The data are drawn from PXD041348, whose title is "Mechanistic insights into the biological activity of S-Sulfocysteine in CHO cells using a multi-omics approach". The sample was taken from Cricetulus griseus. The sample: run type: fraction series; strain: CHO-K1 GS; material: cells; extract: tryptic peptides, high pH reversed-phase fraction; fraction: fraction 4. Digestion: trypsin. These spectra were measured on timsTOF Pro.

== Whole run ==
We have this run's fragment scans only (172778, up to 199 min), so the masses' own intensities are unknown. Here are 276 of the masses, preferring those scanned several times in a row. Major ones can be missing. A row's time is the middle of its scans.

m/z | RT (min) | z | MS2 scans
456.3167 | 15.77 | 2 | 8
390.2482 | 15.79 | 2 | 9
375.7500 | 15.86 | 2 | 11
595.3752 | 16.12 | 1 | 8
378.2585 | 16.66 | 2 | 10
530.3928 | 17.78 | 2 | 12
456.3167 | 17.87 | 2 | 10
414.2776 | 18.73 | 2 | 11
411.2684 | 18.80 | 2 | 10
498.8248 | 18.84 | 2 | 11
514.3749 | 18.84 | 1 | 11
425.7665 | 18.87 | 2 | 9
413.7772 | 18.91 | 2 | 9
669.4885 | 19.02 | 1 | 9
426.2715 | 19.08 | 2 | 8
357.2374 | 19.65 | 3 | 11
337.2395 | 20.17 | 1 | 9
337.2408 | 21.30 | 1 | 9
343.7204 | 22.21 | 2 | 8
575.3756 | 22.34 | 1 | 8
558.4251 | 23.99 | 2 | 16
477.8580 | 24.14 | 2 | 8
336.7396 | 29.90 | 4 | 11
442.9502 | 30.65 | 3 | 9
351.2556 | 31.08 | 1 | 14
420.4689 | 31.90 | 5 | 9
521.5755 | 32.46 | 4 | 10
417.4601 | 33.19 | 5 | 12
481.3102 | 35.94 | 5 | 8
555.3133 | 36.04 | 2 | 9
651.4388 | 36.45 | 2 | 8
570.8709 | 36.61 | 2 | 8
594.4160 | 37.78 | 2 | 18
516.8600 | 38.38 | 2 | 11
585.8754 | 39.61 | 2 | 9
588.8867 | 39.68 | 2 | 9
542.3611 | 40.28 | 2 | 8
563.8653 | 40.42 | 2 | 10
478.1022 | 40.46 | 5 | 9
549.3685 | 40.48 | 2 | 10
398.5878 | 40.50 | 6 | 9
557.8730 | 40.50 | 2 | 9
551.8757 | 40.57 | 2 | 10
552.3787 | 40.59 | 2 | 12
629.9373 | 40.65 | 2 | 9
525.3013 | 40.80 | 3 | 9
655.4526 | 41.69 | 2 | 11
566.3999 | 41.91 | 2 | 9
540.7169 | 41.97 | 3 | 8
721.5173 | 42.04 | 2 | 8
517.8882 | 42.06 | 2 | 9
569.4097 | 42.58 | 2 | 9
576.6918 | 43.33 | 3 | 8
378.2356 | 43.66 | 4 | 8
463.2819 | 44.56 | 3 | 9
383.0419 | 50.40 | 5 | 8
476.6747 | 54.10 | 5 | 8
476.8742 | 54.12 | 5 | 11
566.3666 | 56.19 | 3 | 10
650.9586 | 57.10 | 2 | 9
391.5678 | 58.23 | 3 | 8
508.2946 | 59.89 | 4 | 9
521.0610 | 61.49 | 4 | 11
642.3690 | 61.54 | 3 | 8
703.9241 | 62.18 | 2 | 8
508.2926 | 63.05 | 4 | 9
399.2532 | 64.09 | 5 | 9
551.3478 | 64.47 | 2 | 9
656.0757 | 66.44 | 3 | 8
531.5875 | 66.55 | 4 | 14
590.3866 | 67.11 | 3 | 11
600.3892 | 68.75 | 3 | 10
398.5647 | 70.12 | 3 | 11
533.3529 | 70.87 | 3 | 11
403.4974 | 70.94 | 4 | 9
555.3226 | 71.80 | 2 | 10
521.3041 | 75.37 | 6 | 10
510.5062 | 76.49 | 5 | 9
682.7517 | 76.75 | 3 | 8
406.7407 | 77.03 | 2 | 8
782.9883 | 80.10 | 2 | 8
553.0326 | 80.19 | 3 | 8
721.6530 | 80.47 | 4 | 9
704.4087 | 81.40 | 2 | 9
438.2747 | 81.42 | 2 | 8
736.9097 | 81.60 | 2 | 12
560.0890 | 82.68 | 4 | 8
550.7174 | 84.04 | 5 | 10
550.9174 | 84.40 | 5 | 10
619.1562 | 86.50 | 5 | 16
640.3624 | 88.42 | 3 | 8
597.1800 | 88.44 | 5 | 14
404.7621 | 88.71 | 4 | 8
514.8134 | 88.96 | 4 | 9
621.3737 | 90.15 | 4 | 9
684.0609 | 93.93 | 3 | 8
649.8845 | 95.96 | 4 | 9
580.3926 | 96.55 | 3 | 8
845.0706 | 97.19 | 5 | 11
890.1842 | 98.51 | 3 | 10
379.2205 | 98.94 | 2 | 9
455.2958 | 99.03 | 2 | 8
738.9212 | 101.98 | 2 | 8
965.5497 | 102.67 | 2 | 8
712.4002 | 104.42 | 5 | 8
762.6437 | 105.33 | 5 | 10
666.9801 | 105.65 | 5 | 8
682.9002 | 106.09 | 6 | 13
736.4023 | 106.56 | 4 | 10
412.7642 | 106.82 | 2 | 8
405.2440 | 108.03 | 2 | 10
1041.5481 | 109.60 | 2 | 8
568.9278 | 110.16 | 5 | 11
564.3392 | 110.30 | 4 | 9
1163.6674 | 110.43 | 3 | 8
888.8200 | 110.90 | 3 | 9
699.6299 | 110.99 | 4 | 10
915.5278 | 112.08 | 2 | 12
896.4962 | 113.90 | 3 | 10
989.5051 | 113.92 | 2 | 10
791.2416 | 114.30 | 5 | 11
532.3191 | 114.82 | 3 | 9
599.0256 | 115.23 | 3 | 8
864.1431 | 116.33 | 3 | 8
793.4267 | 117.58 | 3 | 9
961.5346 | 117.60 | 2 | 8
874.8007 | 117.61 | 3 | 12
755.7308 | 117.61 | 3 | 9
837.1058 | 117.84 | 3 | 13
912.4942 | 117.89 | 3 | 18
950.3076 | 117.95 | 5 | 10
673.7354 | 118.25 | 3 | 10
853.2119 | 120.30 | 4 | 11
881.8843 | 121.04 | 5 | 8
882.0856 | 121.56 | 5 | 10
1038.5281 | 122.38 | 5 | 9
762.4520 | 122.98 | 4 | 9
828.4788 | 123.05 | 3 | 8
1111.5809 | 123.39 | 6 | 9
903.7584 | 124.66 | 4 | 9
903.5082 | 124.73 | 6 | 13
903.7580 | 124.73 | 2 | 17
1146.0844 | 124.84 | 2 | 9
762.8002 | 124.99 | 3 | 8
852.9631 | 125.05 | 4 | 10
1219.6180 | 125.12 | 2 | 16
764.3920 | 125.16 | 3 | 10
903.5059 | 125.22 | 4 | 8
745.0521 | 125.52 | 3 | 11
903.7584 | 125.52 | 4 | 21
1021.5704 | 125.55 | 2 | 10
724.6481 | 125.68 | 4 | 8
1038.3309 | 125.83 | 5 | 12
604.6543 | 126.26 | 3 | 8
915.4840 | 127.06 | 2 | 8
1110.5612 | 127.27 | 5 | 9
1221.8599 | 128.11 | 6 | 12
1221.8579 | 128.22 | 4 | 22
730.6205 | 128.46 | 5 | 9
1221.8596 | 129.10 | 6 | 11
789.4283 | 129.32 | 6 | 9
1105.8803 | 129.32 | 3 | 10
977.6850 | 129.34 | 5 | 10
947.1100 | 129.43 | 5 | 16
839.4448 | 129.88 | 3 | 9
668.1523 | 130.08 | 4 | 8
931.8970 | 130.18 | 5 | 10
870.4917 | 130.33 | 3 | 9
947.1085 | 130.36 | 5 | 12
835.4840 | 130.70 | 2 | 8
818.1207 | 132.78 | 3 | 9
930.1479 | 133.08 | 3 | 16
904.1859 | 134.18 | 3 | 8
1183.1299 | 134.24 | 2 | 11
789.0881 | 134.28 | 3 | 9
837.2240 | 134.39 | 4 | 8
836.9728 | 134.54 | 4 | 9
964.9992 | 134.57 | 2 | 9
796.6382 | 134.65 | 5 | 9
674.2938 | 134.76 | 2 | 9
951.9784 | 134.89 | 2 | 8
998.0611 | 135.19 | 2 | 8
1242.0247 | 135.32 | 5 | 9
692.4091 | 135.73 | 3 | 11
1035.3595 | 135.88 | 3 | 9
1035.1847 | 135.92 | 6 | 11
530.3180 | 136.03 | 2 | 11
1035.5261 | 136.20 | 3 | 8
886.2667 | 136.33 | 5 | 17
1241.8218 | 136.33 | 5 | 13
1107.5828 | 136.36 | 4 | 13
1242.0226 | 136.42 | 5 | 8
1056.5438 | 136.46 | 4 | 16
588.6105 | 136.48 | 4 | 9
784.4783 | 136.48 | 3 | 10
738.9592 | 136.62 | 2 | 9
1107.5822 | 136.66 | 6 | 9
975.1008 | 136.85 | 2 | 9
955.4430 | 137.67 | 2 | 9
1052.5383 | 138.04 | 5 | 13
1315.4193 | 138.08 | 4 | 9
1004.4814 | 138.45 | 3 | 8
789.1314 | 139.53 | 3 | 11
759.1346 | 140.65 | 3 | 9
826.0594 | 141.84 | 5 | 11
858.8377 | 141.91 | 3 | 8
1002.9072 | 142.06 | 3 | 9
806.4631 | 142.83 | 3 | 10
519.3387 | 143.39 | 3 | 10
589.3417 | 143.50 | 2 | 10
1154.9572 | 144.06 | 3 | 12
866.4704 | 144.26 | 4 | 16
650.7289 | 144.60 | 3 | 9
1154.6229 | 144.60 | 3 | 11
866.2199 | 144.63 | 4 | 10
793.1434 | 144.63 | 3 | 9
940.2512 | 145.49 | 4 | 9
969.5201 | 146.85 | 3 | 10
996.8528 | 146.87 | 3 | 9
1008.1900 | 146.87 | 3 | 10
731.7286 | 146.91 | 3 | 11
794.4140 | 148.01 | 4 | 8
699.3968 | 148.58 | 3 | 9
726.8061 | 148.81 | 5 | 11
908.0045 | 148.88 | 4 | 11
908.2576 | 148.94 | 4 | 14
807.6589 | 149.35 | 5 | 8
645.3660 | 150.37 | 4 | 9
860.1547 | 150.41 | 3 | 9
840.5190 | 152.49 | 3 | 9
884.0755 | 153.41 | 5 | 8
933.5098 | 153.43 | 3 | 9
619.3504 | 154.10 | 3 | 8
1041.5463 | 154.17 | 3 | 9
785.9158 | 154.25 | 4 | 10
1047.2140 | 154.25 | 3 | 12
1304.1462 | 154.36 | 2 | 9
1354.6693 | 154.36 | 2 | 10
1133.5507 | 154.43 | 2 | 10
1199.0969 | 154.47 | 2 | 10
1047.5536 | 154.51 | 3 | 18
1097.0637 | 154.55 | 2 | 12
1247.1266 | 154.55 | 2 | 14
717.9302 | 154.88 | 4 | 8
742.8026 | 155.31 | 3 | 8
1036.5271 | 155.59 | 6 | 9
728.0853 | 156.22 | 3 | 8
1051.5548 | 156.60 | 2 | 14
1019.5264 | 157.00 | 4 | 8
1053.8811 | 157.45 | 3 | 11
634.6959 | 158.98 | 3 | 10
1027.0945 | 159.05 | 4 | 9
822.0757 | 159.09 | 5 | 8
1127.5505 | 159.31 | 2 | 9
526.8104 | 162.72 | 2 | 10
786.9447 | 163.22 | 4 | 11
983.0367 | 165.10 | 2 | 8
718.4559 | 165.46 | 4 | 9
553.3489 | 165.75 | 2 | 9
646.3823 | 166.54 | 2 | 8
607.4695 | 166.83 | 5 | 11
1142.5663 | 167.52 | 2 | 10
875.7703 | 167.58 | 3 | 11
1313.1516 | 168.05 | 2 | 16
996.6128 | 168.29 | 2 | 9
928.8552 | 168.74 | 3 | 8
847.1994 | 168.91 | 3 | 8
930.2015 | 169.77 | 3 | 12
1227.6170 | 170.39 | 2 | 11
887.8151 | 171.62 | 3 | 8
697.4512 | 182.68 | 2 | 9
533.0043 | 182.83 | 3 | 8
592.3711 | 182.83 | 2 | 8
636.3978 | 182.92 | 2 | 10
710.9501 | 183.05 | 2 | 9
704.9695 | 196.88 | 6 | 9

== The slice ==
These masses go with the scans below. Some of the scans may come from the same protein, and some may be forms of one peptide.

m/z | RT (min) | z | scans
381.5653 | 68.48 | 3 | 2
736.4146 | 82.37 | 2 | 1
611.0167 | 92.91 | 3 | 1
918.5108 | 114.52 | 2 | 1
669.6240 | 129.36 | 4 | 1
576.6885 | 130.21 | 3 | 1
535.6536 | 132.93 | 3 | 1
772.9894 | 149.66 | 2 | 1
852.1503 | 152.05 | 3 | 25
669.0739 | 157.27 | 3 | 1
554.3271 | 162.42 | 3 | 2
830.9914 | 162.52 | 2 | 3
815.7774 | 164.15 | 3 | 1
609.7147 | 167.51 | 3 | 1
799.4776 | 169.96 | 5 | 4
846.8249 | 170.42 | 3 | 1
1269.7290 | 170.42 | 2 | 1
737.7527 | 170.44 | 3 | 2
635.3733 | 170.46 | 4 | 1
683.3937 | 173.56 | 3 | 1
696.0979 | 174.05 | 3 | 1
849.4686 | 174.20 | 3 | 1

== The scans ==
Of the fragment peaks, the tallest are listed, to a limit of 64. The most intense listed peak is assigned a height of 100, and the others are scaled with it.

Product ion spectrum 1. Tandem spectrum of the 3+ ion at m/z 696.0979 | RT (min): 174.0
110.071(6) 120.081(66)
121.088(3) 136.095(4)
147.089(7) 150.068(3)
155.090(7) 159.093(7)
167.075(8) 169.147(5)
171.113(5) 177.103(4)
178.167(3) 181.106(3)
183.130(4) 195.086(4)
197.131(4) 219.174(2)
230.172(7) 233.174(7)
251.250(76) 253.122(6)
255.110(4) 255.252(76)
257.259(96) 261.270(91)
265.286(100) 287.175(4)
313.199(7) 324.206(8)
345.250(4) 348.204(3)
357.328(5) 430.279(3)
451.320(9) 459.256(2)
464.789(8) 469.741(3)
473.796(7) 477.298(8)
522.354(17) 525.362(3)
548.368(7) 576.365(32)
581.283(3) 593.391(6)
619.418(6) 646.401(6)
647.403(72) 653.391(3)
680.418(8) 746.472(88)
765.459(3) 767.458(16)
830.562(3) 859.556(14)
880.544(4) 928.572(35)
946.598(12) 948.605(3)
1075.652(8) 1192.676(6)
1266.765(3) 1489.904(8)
Candidates:
1. (tmtpro)-ATVAVLSFILSSAAK(tmtpro) | confident, 99%
From: COMM domain-containing protein 4 isoform X1 (Commd4, A0A9J7G217)
Fragment annotation: y1 451.320; y2 522.354; y3 593.391; y4 680.418; y5 767.458; y6 880.544; b2 477.298; b3 576.365; b4 647.403; b5 746.472; b6 859.556; b7 946.598; b7-H2O 928.572; b8-H2O 1075.652; a3 548.368; immonium F 120.081

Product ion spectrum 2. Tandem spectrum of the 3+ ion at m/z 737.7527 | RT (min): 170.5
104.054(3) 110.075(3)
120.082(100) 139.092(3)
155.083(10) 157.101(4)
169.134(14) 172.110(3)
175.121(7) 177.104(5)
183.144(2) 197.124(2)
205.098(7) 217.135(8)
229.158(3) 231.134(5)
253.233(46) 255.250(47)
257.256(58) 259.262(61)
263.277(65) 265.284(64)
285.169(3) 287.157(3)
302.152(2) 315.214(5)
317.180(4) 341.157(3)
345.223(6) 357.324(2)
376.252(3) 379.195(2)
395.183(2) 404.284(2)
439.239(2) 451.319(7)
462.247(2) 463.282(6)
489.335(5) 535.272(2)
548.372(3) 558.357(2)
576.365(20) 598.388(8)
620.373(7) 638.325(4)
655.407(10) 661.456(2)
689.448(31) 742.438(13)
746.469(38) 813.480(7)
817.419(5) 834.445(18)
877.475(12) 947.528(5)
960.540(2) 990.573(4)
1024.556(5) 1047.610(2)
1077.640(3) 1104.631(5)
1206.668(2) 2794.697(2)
Candidates:
1. (tmtpro)-ASLIGPFGGFFASGFK(tmtpro) | confident, 99%
From: Phosphatidate cytidylyltransferase (Cds2, A0A8C2MVR9)
Fragment annotation: y1 451.319; y2 598.388; y3 655.407; y4 742.438; y5 813.480; y6 960.540; b1 376.252; b2 463.282; b3 576.365; b4 689.448; b5 746.469; b8 1047.610; b9 1104.631; b3-H2O 558.357; a3 548.372; a4 661.456; immonium F 120.082

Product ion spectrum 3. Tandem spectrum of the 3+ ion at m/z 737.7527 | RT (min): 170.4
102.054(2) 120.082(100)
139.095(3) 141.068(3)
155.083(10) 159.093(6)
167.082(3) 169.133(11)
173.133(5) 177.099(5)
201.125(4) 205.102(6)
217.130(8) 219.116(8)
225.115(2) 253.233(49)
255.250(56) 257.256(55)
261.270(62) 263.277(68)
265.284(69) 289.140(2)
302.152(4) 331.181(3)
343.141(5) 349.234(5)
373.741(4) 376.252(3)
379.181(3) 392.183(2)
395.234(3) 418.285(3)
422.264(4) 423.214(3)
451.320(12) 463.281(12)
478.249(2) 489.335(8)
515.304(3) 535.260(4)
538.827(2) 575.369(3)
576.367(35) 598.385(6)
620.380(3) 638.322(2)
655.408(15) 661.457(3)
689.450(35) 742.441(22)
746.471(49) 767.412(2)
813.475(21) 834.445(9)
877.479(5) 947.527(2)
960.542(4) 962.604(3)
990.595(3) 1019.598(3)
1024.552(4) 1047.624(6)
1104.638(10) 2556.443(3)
The same precursor as scan 2 and at about the same time. The peaks in common include that scan's b8, b9, y1, y2, y3, y4, y5 and y6.
Candidates:
1. (tmtpro)-ASLIGPFGGFFASGFK(tmtpro) | confident, 99%
From: Phosphatidate cytidylyltransferase (Cds2, A0A8C2MVR9)
Fragment annotation: y1 451.320; y2 598.385; y3 655.408; y4 742.441; y5 813.475; y6 960.542; b1 376.252; b2 463.281; b3 576.367; b4 689.450; b5 746.471; b7 990.595; b8 1047.624; b9 1104.638; a4 661.457; a7 962.604; internal GPF 302.152; immonium F 120.082

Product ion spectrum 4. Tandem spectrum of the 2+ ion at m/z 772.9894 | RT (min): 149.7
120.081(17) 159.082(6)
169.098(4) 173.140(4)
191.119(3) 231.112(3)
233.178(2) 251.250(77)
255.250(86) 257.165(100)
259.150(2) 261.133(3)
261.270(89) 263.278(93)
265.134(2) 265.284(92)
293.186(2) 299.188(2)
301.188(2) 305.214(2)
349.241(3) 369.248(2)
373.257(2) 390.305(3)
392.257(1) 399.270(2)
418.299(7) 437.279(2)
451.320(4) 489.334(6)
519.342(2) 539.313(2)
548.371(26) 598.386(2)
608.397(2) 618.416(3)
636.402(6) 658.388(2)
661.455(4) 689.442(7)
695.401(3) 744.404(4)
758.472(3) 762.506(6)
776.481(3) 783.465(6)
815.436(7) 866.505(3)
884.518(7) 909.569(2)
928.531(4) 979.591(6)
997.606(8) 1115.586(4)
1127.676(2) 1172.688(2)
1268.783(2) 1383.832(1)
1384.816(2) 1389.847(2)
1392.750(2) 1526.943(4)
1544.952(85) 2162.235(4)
Candidates:
1. (tmtpro)-IAFFTLPK(tmtpro) | probable, 90%
From: Regulator of nonsense transcripts 1 (Upf1, A0A9J7F8A5)
Fragment annotation: y1 451.320; y2 548.371; y3 661.455; y4 762.506; y5 909.569; y7 1127.676; b1 418.299; b2 489.334; b3 636.402; b4 783.465; b5 884.518; b6 997.606; b5-H2O 866.505; b6-H2O 979.591; a1 390.305; immonium F 120.081; whole tag 305.214

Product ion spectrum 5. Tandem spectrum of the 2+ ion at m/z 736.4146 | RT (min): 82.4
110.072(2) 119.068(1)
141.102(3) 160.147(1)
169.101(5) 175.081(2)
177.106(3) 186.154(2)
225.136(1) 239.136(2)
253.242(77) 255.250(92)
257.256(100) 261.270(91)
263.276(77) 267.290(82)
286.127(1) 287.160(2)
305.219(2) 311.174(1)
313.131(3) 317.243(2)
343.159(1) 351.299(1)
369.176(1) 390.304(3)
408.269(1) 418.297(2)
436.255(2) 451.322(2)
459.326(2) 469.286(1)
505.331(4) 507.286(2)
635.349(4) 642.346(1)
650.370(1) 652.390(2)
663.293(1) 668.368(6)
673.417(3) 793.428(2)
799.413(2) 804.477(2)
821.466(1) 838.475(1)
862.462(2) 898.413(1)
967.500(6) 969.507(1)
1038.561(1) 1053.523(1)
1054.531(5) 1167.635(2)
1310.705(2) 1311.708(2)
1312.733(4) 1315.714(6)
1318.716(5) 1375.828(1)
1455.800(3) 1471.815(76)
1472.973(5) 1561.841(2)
Candidates:
1. (tmtpro)-LSPAMGC(cam)K(tmtpro) | probable, 90%
From: Fibronectin type-III domain-containing protein 3A (Fndc3a, A0A8C2MMY6)
Fragment annotation: y1 451.322; y3 668.368; y4 799.413; y6 967.500; y7 1054.531; b1 418.297; b2 505.331; b4 673.417; a1 390.304; prec 1471.815

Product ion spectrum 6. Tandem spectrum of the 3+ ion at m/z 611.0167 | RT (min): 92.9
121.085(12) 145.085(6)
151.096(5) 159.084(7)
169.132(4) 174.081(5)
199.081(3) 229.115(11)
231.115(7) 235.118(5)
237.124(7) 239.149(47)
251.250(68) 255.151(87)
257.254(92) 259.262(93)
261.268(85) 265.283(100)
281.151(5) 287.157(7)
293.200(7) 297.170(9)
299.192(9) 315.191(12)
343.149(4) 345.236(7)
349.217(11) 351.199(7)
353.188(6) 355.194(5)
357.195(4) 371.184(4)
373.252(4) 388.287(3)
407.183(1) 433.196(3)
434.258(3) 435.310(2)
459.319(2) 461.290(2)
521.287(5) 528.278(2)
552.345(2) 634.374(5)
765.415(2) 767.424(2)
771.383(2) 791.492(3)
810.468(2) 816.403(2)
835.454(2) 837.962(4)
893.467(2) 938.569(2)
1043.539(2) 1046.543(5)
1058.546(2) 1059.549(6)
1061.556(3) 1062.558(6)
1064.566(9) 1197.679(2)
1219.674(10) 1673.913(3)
Candidates:
1. (tmtpro)-ESLMQFSK(tmtpro)PR | probable, 90%
From: Regulator of nonsense transcripts 1 (Upf1, A0A9J7F8A5)
Fragment annotation: y4 791.492; y5 938.569; y7 1197.679; b1 434.258; b2 521.287; b3 634.374; b4 765.415; b5 893.467

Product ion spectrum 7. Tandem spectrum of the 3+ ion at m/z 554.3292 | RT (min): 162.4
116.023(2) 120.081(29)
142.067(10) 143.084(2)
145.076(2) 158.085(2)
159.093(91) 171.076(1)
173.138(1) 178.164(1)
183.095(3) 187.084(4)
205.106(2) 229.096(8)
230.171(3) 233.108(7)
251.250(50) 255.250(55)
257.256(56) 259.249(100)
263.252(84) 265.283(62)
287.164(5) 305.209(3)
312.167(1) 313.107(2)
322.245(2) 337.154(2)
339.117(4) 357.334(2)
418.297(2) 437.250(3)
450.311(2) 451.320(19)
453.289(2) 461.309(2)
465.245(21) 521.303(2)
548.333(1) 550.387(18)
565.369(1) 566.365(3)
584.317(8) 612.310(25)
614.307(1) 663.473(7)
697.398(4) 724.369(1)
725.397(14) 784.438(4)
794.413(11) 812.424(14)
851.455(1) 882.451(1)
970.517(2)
Candidates:
1. (tmtpro)-C(cam)FLSWLVK(tmtpro) | confident, 99%
From: Regulator of nonsense transcripts 1 (Upf1, A0A9J7F8A5)
Fragment annotation: y1 451.320; y2 550.387; y3 663.473; b1 465.245; b2 612.310; b3 725.397; b4 812.424; b4-H2O 794.413; a1 437.250; a2 584.317; a3 697.398; a4 784.438; immonium F 120.081; immonium W 159.093

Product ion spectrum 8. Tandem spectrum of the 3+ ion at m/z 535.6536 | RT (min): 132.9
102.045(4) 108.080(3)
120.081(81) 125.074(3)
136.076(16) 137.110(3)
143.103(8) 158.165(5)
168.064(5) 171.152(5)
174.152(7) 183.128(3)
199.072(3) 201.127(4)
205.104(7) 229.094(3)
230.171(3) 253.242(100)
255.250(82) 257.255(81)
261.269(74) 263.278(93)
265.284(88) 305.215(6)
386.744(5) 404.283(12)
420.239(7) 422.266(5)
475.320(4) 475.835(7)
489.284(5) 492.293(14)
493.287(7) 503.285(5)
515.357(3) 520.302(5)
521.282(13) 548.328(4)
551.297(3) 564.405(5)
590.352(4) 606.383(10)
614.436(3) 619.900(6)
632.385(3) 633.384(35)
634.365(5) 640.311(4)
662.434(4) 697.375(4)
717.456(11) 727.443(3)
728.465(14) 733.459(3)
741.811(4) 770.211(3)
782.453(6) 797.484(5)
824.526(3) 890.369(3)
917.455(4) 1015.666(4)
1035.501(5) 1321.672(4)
Candidates:
1. (tmtpro)-DTLFPYIK(tmtpro) | probable, 90%
From: Enolase-phosphatase E1 (Enoph1, A0A9J7KBK7)
Fragment annotation: y2 564.405; y4 824.526; b1 420.239; b2 521.282; b3 634.365; b2-H2O 503.285; a2 493.287; a3 606.383; immonium F 120.081; immonium Y 136.076; whole tag 305.215

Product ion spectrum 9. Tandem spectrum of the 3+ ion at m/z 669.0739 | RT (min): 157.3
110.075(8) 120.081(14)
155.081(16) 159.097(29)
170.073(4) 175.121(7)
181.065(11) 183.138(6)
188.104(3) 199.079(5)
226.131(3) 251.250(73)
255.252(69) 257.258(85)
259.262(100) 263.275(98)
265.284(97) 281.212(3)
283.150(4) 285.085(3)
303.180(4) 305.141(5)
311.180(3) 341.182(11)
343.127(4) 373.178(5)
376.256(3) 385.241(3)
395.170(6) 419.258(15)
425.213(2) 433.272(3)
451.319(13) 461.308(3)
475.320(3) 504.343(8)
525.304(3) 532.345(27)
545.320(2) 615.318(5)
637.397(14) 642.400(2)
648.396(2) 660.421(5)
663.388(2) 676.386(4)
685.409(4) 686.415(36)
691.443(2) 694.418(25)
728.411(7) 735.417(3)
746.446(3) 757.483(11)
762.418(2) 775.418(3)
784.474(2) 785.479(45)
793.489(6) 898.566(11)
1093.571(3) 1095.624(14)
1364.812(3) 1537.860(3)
Candidates:
1. (tmtpro)-NIPGVIQSVVGWK(tmtpro) | confident, 99%
From: Phosphatidate cytidylyltransferase (Cds2, A0A8C2MVR9)
Fragment annotation: y1 451.319; y2 637.397; y3 694.418; y4 793.489; b1 419.258; b2 532.345; b4 686.415; b5 785.479; b6 898.566; y7-H2O(2+) 545.320; b12-NH3 1537.860; a2 504.343; a5 757.483

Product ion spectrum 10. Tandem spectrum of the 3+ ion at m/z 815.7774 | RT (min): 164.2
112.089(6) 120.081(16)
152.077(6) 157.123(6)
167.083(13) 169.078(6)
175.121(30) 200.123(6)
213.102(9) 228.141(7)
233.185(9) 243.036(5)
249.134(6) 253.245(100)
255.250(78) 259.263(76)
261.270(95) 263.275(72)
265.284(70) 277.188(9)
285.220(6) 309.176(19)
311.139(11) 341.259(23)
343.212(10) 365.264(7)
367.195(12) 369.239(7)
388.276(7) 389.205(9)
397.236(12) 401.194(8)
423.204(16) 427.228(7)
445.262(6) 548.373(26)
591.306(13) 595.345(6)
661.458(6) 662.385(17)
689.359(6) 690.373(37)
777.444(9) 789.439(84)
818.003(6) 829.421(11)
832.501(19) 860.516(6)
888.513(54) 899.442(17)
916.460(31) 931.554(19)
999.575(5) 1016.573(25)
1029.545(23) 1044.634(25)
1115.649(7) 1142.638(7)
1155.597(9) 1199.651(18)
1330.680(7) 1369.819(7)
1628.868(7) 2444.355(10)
Candidates:
1. (tmtpro)-NDGVVVQVMGLLSNNNQALR | confident, 99%
From: Ras GTPase-activating protein-binding protein 1 (G3bp1, A0A9J7JVX0)
Fragment annotation: y1 175.121; y7 829.421; y8 916.460; y9 1029.545; y10 1142.638; y11 1199.651; y12 1330.680; b3 591.306; b4 690.373; b5 789.439; b6 888.513; b7 1016.573; b8 1115.649; y8-NH3 899.442; a4 662.385; a6 860.516; internal NQAL 427.228

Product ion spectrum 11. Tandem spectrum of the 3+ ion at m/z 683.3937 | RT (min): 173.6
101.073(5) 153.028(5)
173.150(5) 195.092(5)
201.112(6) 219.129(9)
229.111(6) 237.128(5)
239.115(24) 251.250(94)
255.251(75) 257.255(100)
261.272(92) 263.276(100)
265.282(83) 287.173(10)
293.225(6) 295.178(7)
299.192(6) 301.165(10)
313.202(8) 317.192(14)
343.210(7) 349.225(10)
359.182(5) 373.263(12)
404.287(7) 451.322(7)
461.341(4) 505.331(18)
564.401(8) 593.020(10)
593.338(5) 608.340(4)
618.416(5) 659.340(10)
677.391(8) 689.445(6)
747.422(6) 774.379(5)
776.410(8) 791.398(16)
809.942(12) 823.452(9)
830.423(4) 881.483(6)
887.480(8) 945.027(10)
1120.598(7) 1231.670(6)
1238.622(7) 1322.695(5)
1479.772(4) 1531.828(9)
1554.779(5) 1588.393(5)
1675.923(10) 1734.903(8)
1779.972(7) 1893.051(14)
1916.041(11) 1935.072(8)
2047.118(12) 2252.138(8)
Candidates: no reliable match

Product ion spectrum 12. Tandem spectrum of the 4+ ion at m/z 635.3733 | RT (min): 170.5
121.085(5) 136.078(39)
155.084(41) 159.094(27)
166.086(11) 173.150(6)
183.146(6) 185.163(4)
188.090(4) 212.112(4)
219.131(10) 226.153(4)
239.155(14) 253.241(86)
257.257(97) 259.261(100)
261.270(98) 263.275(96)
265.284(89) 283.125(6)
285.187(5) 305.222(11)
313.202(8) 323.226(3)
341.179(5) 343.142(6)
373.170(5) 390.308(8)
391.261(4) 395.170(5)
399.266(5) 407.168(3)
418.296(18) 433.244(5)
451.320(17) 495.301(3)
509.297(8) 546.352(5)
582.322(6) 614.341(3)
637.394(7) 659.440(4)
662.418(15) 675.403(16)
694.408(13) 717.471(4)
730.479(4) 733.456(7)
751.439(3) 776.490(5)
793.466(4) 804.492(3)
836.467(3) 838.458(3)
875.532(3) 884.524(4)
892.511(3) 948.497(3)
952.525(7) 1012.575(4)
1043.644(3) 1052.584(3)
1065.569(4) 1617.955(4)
Compared with scan 9, the neutral mass is about 533.26 Da heavier. Shared peaks include that scan's y1, y2 and y3.
Candidates:
1. (tmtpro)-LQEYNIPGVIQSVVGWK(tmtpro) | confident, 99%
From: Phosphatidate cytidylyltransferase (Cds2, A0A8C2MVR9)
Fragment annotation: y1 451.320; y2 637.394; y3 694.408; b1 418.296; b2 546.352; b3 675.403; b4 838.458; b6 1065.569; y5-NH3 875.532; y16-NH3(2+) 1052.584; a1 390.308; immonium Y 136.078; immonium W 159.094

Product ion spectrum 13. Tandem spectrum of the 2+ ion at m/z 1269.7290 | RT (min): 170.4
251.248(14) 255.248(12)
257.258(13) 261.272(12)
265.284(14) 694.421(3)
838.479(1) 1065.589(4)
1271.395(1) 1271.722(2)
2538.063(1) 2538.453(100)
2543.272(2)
Candidates:
1. (tmtpro)-LQEYNIPGVIQSVVGWK(tmtpro) | possible, 60%
2. something unlisted | possible, 40%
From: Phosphatidate cytidylyltransferase (Cds2, A0A8C2MVR9), if the peptide is right
Fragment annotation: y3 694.421; b4 838.479; b6 1065.589; prec 2538.453

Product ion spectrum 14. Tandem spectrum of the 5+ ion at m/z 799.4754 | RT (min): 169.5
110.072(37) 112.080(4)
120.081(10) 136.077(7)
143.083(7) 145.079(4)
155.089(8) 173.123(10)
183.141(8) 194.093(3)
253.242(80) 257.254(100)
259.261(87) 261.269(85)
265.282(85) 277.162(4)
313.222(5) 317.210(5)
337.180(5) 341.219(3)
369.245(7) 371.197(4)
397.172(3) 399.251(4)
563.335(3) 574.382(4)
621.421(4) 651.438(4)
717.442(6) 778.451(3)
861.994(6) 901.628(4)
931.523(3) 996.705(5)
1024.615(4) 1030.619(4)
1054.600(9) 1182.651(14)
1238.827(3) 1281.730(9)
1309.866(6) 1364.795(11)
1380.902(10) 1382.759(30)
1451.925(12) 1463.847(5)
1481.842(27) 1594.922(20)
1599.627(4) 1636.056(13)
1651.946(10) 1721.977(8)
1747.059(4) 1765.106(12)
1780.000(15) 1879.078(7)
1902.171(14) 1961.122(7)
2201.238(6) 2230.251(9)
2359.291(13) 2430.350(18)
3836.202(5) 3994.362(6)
Candidates: unidentified
Several fragments fit a peptide of similar m/z: (tmtpro)-SK(tmtpro)DDQVTVIGAGVTLHEALAAAELLK(tmtpro)K(tmtpro) (5+, m/z 799.68): y3 996.705; b4 1054.600; y5 1238.827; b6 1281.730; y6 1309.866; y7 1380.902; b8 1481.842; b9 1594.922; y10 1636.056; b10 1651.946; y11 1765.106; b12 1780.000; b13 1879.078; y12 1902.171; b18 2430.350

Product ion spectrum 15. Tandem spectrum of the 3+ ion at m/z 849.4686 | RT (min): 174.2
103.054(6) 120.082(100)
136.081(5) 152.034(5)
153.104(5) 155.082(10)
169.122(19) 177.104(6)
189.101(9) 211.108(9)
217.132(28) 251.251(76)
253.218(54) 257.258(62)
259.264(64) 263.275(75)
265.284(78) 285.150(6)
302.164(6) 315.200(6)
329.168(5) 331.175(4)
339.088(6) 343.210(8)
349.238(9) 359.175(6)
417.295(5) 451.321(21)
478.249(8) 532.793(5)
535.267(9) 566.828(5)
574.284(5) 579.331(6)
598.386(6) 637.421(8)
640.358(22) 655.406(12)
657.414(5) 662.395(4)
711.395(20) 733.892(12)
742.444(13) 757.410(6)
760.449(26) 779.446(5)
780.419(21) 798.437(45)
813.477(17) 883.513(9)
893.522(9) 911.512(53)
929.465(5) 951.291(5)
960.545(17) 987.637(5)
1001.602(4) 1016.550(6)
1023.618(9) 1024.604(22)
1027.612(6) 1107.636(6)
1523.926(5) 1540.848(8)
Against scan 2, the neutral mass is about 335.15 Da heavier. Recurring here: scan 2's y1, y2, y3, y4, y5 and y6. Shifted by that mass: that scan's b1 to 711.395 (b4 here), b2 to 798.437 (b5 here), b3 to 911.512 (b6 here), b4 to 1024.604 (b7 here).
Candidates:
1. (tmtpro)-STFASLIGPFGGFFASGFK(tmtpro) | confident, 99%
From: Phosphatidate cytidylyltransferase (Cds2, A0A8C2MVR9)
Fragment annotation: y1 451.321; y2 598.386; y3 655.406; y4 742.444; y5 813.477; y6 960.545; y7 1107.636; b3 640.358; b4 711.395; b5 798.437; b6 911.512; b7 1024.604; b5-H2O 780.419; b6-H2O 893.522; a6 883.513; immonium F 120.082

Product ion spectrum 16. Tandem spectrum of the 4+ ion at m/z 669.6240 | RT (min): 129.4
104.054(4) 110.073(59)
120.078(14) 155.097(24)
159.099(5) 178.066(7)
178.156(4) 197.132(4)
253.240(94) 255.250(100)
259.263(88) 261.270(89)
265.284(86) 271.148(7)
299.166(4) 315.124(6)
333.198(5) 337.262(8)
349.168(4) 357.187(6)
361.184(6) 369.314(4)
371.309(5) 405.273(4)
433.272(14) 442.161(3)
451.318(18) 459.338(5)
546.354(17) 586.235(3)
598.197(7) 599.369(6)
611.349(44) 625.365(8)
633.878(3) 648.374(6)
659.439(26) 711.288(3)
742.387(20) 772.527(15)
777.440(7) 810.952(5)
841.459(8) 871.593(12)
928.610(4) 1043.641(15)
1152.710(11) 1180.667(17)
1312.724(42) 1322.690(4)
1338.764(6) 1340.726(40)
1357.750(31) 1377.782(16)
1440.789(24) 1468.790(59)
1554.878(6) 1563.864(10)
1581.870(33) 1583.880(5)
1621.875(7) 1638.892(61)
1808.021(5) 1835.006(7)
Candidates:
1. (tmtpro)-QLILVGDHC(cam)QLGPVVMC(cam)K(tmtpro) | confident, 99%
From: Regulator of nonsense transcripts 1 (Upf1, A0A9J7F8A5)
Fragment annotation: y1 451.318; y2 611.349; y3 742.387; y4 841.459; b1 433.272; b2 546.354; b3 659.439; b4 772.527; b5 871.593; b6 928.610; b7 1043.641; b9 1340.726; b10 1468.790; b11 1581.870; b12 1638.892; b14 1835.006; b11-H2O 1563.864; b12-NH3 1621.875; b12-H2O(2+) 810.952; a1 405.273; a10 1440.789; immonium M 104.054; immonium H 110.073

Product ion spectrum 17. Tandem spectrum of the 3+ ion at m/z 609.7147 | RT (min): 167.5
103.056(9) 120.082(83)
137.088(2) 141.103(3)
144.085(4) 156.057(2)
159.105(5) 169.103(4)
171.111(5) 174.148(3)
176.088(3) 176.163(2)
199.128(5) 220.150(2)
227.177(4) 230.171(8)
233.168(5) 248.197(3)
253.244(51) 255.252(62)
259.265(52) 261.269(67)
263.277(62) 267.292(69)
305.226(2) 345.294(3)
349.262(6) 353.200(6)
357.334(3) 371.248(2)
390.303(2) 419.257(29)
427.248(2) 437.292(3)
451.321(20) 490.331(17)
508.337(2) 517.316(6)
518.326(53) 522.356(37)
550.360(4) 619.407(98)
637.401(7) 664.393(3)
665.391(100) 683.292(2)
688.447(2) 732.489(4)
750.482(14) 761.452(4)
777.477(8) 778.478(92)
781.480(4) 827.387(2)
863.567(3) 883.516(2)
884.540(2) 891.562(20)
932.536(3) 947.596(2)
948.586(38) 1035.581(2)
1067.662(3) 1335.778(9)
Candidates:
1. (tmtpro)-NVFLLGFIPAK(tmtpro) | confident, 99%
From: Regulator of nonsense transcripts 1 (Upf1, A0A9J7F8A5)
Fragment annotation: y1 451.321; y2 522.356; y3 619.407; y4 732.489; b1 419.257; b2 518.326; b3 665.391; b4 778.478; b5 891.562; b6 948.586; b4-NH3 761.452; a2 490.331; a3 637.401; a4 750.482; a5 863.567; internal LG 171.111; internal LL 227.177; immonium F 120.082

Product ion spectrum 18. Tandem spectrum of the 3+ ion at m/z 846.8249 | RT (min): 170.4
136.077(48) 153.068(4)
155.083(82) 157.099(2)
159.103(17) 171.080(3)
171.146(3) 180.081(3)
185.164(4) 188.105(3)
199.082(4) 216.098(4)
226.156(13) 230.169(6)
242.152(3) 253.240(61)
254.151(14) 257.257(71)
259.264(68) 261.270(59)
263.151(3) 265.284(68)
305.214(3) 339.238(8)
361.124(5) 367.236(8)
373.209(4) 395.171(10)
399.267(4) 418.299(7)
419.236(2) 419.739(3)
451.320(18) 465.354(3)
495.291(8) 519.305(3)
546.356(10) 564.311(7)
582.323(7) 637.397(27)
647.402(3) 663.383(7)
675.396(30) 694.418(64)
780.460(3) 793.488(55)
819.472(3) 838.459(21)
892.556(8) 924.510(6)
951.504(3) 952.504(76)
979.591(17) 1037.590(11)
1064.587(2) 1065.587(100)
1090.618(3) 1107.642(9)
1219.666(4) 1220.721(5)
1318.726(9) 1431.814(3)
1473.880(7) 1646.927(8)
Same neutral mass as scan 12, in a different charge state and at about the same time. Recurring here: scan 12's b1, b2, b3, b4, b6, y1, y2 and y3.
Candidates:
1. (tmtpro)-LQEYNIPGVIQSVVGWK(tmtpro) | confident, 99%
From: Phosphatidate cytidylyltransferase (Cds2, A0A8C2MVR9)
Fragment annotation: y1 451.320; y2 637.397; y3 694.418; y4 793.488; y5 892.556; y6 979.591; y7 1107.642; y8 1220.721; y11 1473.880; b1 418.299; b2 546.356; b3 675.396; b4 838.459; b5 952.504; b6 1065.587; b8 1219.666; b9 1318.726; b10 1431.814; b12 1646.927; y7-NH3 1090.618; a3 647.402; a5 924.510; a6 1037.590; internal PG 155.083; internal QS 216.098; internal PGV 254.151; internal IPGV 367.236; internal PGVIQ 495.291; internal PGVIQS 582.323; immonium Y 136.077; whole tag 305.214

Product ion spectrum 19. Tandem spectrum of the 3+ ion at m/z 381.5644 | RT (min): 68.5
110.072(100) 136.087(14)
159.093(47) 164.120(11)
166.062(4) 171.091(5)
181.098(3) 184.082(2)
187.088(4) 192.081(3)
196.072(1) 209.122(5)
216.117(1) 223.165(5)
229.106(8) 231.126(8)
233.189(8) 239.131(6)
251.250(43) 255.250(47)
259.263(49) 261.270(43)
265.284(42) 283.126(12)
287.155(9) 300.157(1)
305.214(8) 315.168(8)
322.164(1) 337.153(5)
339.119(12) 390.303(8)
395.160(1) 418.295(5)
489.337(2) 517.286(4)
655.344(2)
Candidates: unidentified

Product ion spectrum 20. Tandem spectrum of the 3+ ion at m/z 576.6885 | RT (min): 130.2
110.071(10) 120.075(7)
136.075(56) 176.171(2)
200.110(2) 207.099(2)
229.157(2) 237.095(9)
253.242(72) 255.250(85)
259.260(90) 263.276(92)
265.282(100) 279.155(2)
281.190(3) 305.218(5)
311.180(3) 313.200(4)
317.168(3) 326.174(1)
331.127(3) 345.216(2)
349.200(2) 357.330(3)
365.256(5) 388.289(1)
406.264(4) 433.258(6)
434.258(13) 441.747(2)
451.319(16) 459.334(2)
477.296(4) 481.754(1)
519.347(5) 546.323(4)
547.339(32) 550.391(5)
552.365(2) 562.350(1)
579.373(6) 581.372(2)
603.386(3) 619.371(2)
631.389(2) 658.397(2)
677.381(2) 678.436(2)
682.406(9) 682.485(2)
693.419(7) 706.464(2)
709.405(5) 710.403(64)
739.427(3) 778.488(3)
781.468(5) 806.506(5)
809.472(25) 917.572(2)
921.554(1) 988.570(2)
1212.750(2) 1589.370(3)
Candidates:
1. (tmtpro)-ELYVILNQK(tmtpro) | confident, 99%
From: Vacuolar fusion protein CCZ1 homolog isoform X1 (LOC100769148, A0A9J7FVR3)
Fragment annotation: y1 451.319; y2 579.373; y3 693.419; y4 806.506; b1 434.258; b2 547.339; b3 710.403; b4 809.472; y2-NH3 562.350; a1 406.264; a2 519.347; a3 682.406; immonium Y 136.075

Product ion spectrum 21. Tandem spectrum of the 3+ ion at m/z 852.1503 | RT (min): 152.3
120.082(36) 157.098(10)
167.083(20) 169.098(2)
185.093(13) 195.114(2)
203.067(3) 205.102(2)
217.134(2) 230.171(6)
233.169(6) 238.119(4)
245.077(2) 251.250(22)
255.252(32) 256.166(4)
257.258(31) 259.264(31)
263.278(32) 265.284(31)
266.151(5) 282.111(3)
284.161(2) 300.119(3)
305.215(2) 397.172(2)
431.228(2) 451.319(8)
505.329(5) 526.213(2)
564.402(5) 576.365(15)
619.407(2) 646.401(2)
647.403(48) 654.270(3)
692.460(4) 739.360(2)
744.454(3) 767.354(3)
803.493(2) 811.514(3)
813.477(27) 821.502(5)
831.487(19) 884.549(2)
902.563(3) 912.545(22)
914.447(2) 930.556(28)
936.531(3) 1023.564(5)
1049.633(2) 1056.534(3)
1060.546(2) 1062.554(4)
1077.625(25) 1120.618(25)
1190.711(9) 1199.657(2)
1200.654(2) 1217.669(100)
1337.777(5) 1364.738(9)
Candidates: unassigned

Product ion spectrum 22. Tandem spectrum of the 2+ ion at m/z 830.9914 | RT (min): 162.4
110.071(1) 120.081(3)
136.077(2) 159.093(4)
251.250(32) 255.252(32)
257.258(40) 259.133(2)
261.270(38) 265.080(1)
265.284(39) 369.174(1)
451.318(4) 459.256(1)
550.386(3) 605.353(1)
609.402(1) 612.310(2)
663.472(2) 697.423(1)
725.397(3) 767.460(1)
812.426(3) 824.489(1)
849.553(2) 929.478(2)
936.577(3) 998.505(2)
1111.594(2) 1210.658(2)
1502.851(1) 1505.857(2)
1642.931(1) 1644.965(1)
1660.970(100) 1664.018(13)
Same neutral mass as scan 7, in a different charge state and at about the same time. The peaks in common include that scan's b2, b3, b4, y1, y2 and y3.
Candidates:
1. (tmtpro)-C(cam)FLSWLVK(tmtpro) | probable, 90%
From: Regulator of nonsense transcripts 1 (Upf1, A0A9J7F8A5)
Fragment annotation: y1 451.318; y2 550.386; y3 663.472; y4 849.553; y5 936.577; b2 612.310; b3 725.397; b4 812.426; b5 998.505; b6 1111.594; b7 1210.658; prec 1660.970; immonium F 120.081; immonium W 159.093

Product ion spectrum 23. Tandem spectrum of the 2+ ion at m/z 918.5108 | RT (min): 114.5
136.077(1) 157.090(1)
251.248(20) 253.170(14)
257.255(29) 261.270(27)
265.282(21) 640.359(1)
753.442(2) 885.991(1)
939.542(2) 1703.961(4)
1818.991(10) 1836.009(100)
Candidates:
1. (tmtpro)-TFSWASVTSK(tmtpro)N | probable, 90%
From: Ras GTPase-activating protein-binding protein 1 (G3bp1, A0A9J7JVX0)
Fragment annotation: y4 753.442; y6 939.542; b3 640.359; b10 1703.961; prec 1836.009

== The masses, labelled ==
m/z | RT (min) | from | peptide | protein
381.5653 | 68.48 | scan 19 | unlabelled | -
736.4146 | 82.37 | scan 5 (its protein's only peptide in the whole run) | (tmtpro)-LSPAMGC(cam)K(tmtpro) | Fndc3a (rests on one peptide)
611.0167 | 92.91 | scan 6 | (tmtpro)-ESLMQFSK(tmtpro)PR | Upf1
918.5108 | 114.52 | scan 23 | (tmtpro)-TFSWASVTSK(tmtpro)N | G3bp1
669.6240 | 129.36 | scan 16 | (tmtpro)-QLILVGDHC(cam)QLGPVVMC(cam)K(tmtpro) | Upf1
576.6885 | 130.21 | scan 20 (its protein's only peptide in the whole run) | (tmtpro)-ELYVILNQK(tmtpro) | Vacuolar fusion protein CCZ1 homolog isoform X1 (A0A9J7FVR3) (rests on one peptide)
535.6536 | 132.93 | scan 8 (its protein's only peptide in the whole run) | (tmtpro)-DTLFPYIK(tmtpro) | Enoph1 (rests on one peptide)
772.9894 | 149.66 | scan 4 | (tmtpro)-IAFFTLPK(tmtpro) | Upf1
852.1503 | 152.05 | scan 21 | unlabelled | -
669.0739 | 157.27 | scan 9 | (tmtpro)-NIPGVIQSVVGWK(tmtpro) | Cds2
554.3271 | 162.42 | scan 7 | (tmtpro)-C(cam)FLSWLVK(tmtpro) | Upf1
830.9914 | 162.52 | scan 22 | (tmtpro)-C(cam)FLSWLVK(tmtpro) | Upf1
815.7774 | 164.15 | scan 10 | (tmtpro)-NDGVVVQVMGLLSNNNQALR | G3bp1
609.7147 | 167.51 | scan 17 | (tmtpro)-NVFLLGFIPAK(tmtpro) | Upf1
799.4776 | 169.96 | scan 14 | unlabelled | -
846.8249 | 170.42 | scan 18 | (tmtpro)-LQEYNIPGVIQSVVGWK(tmtpro) | Cds2
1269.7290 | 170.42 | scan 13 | (tmtpro)-LQEYNIPGVIQSVVGWK(tmtpro) (uncertain) | Cds2, if the peptide is right
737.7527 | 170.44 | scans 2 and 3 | (tmtpro)-ASLIGPFGGFFASGFK(tmtpro) | Cds2
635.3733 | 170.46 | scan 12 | (tmtpro)-LQEYNIPGVIQSVVGWK(tmtpro) | Cds2
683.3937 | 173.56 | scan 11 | unlabelled | -
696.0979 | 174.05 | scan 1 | (tmtpro)-ATVAVLSFILSSAAK(tmtpro) | Commd4
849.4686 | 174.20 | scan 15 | (tmtpro)-STFASLIGPFGGFFASGFK(tmtpro) | Cds2

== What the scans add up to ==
- Scans 2, 3, 9, 12, 15 and 18: 4 peptides of Phosphatidate cytidylyltransferase (Cds2, A0A8C2MVR9). These scans cover residues 311-327 and 342-360 of its 444 residues. Scan 13 may belong here too.
- Scans 4, 6, 7, 16, 17 and 22: 5 peptides of Regulator of nonsense transcripts 1 (Upf1, A0A9J7F8A5). These scans cover residues 185-195, 232-239, 337-344, 669-686 and 921-930 of its 1131 residues.
- Scans 10 and 23: 2 peptides of Ras GTPase-activating protein-binding protein 1 (G3bp1, A0A9J7JVX0). These scans cover residues 87-106 and 246-256 of its 465 residues.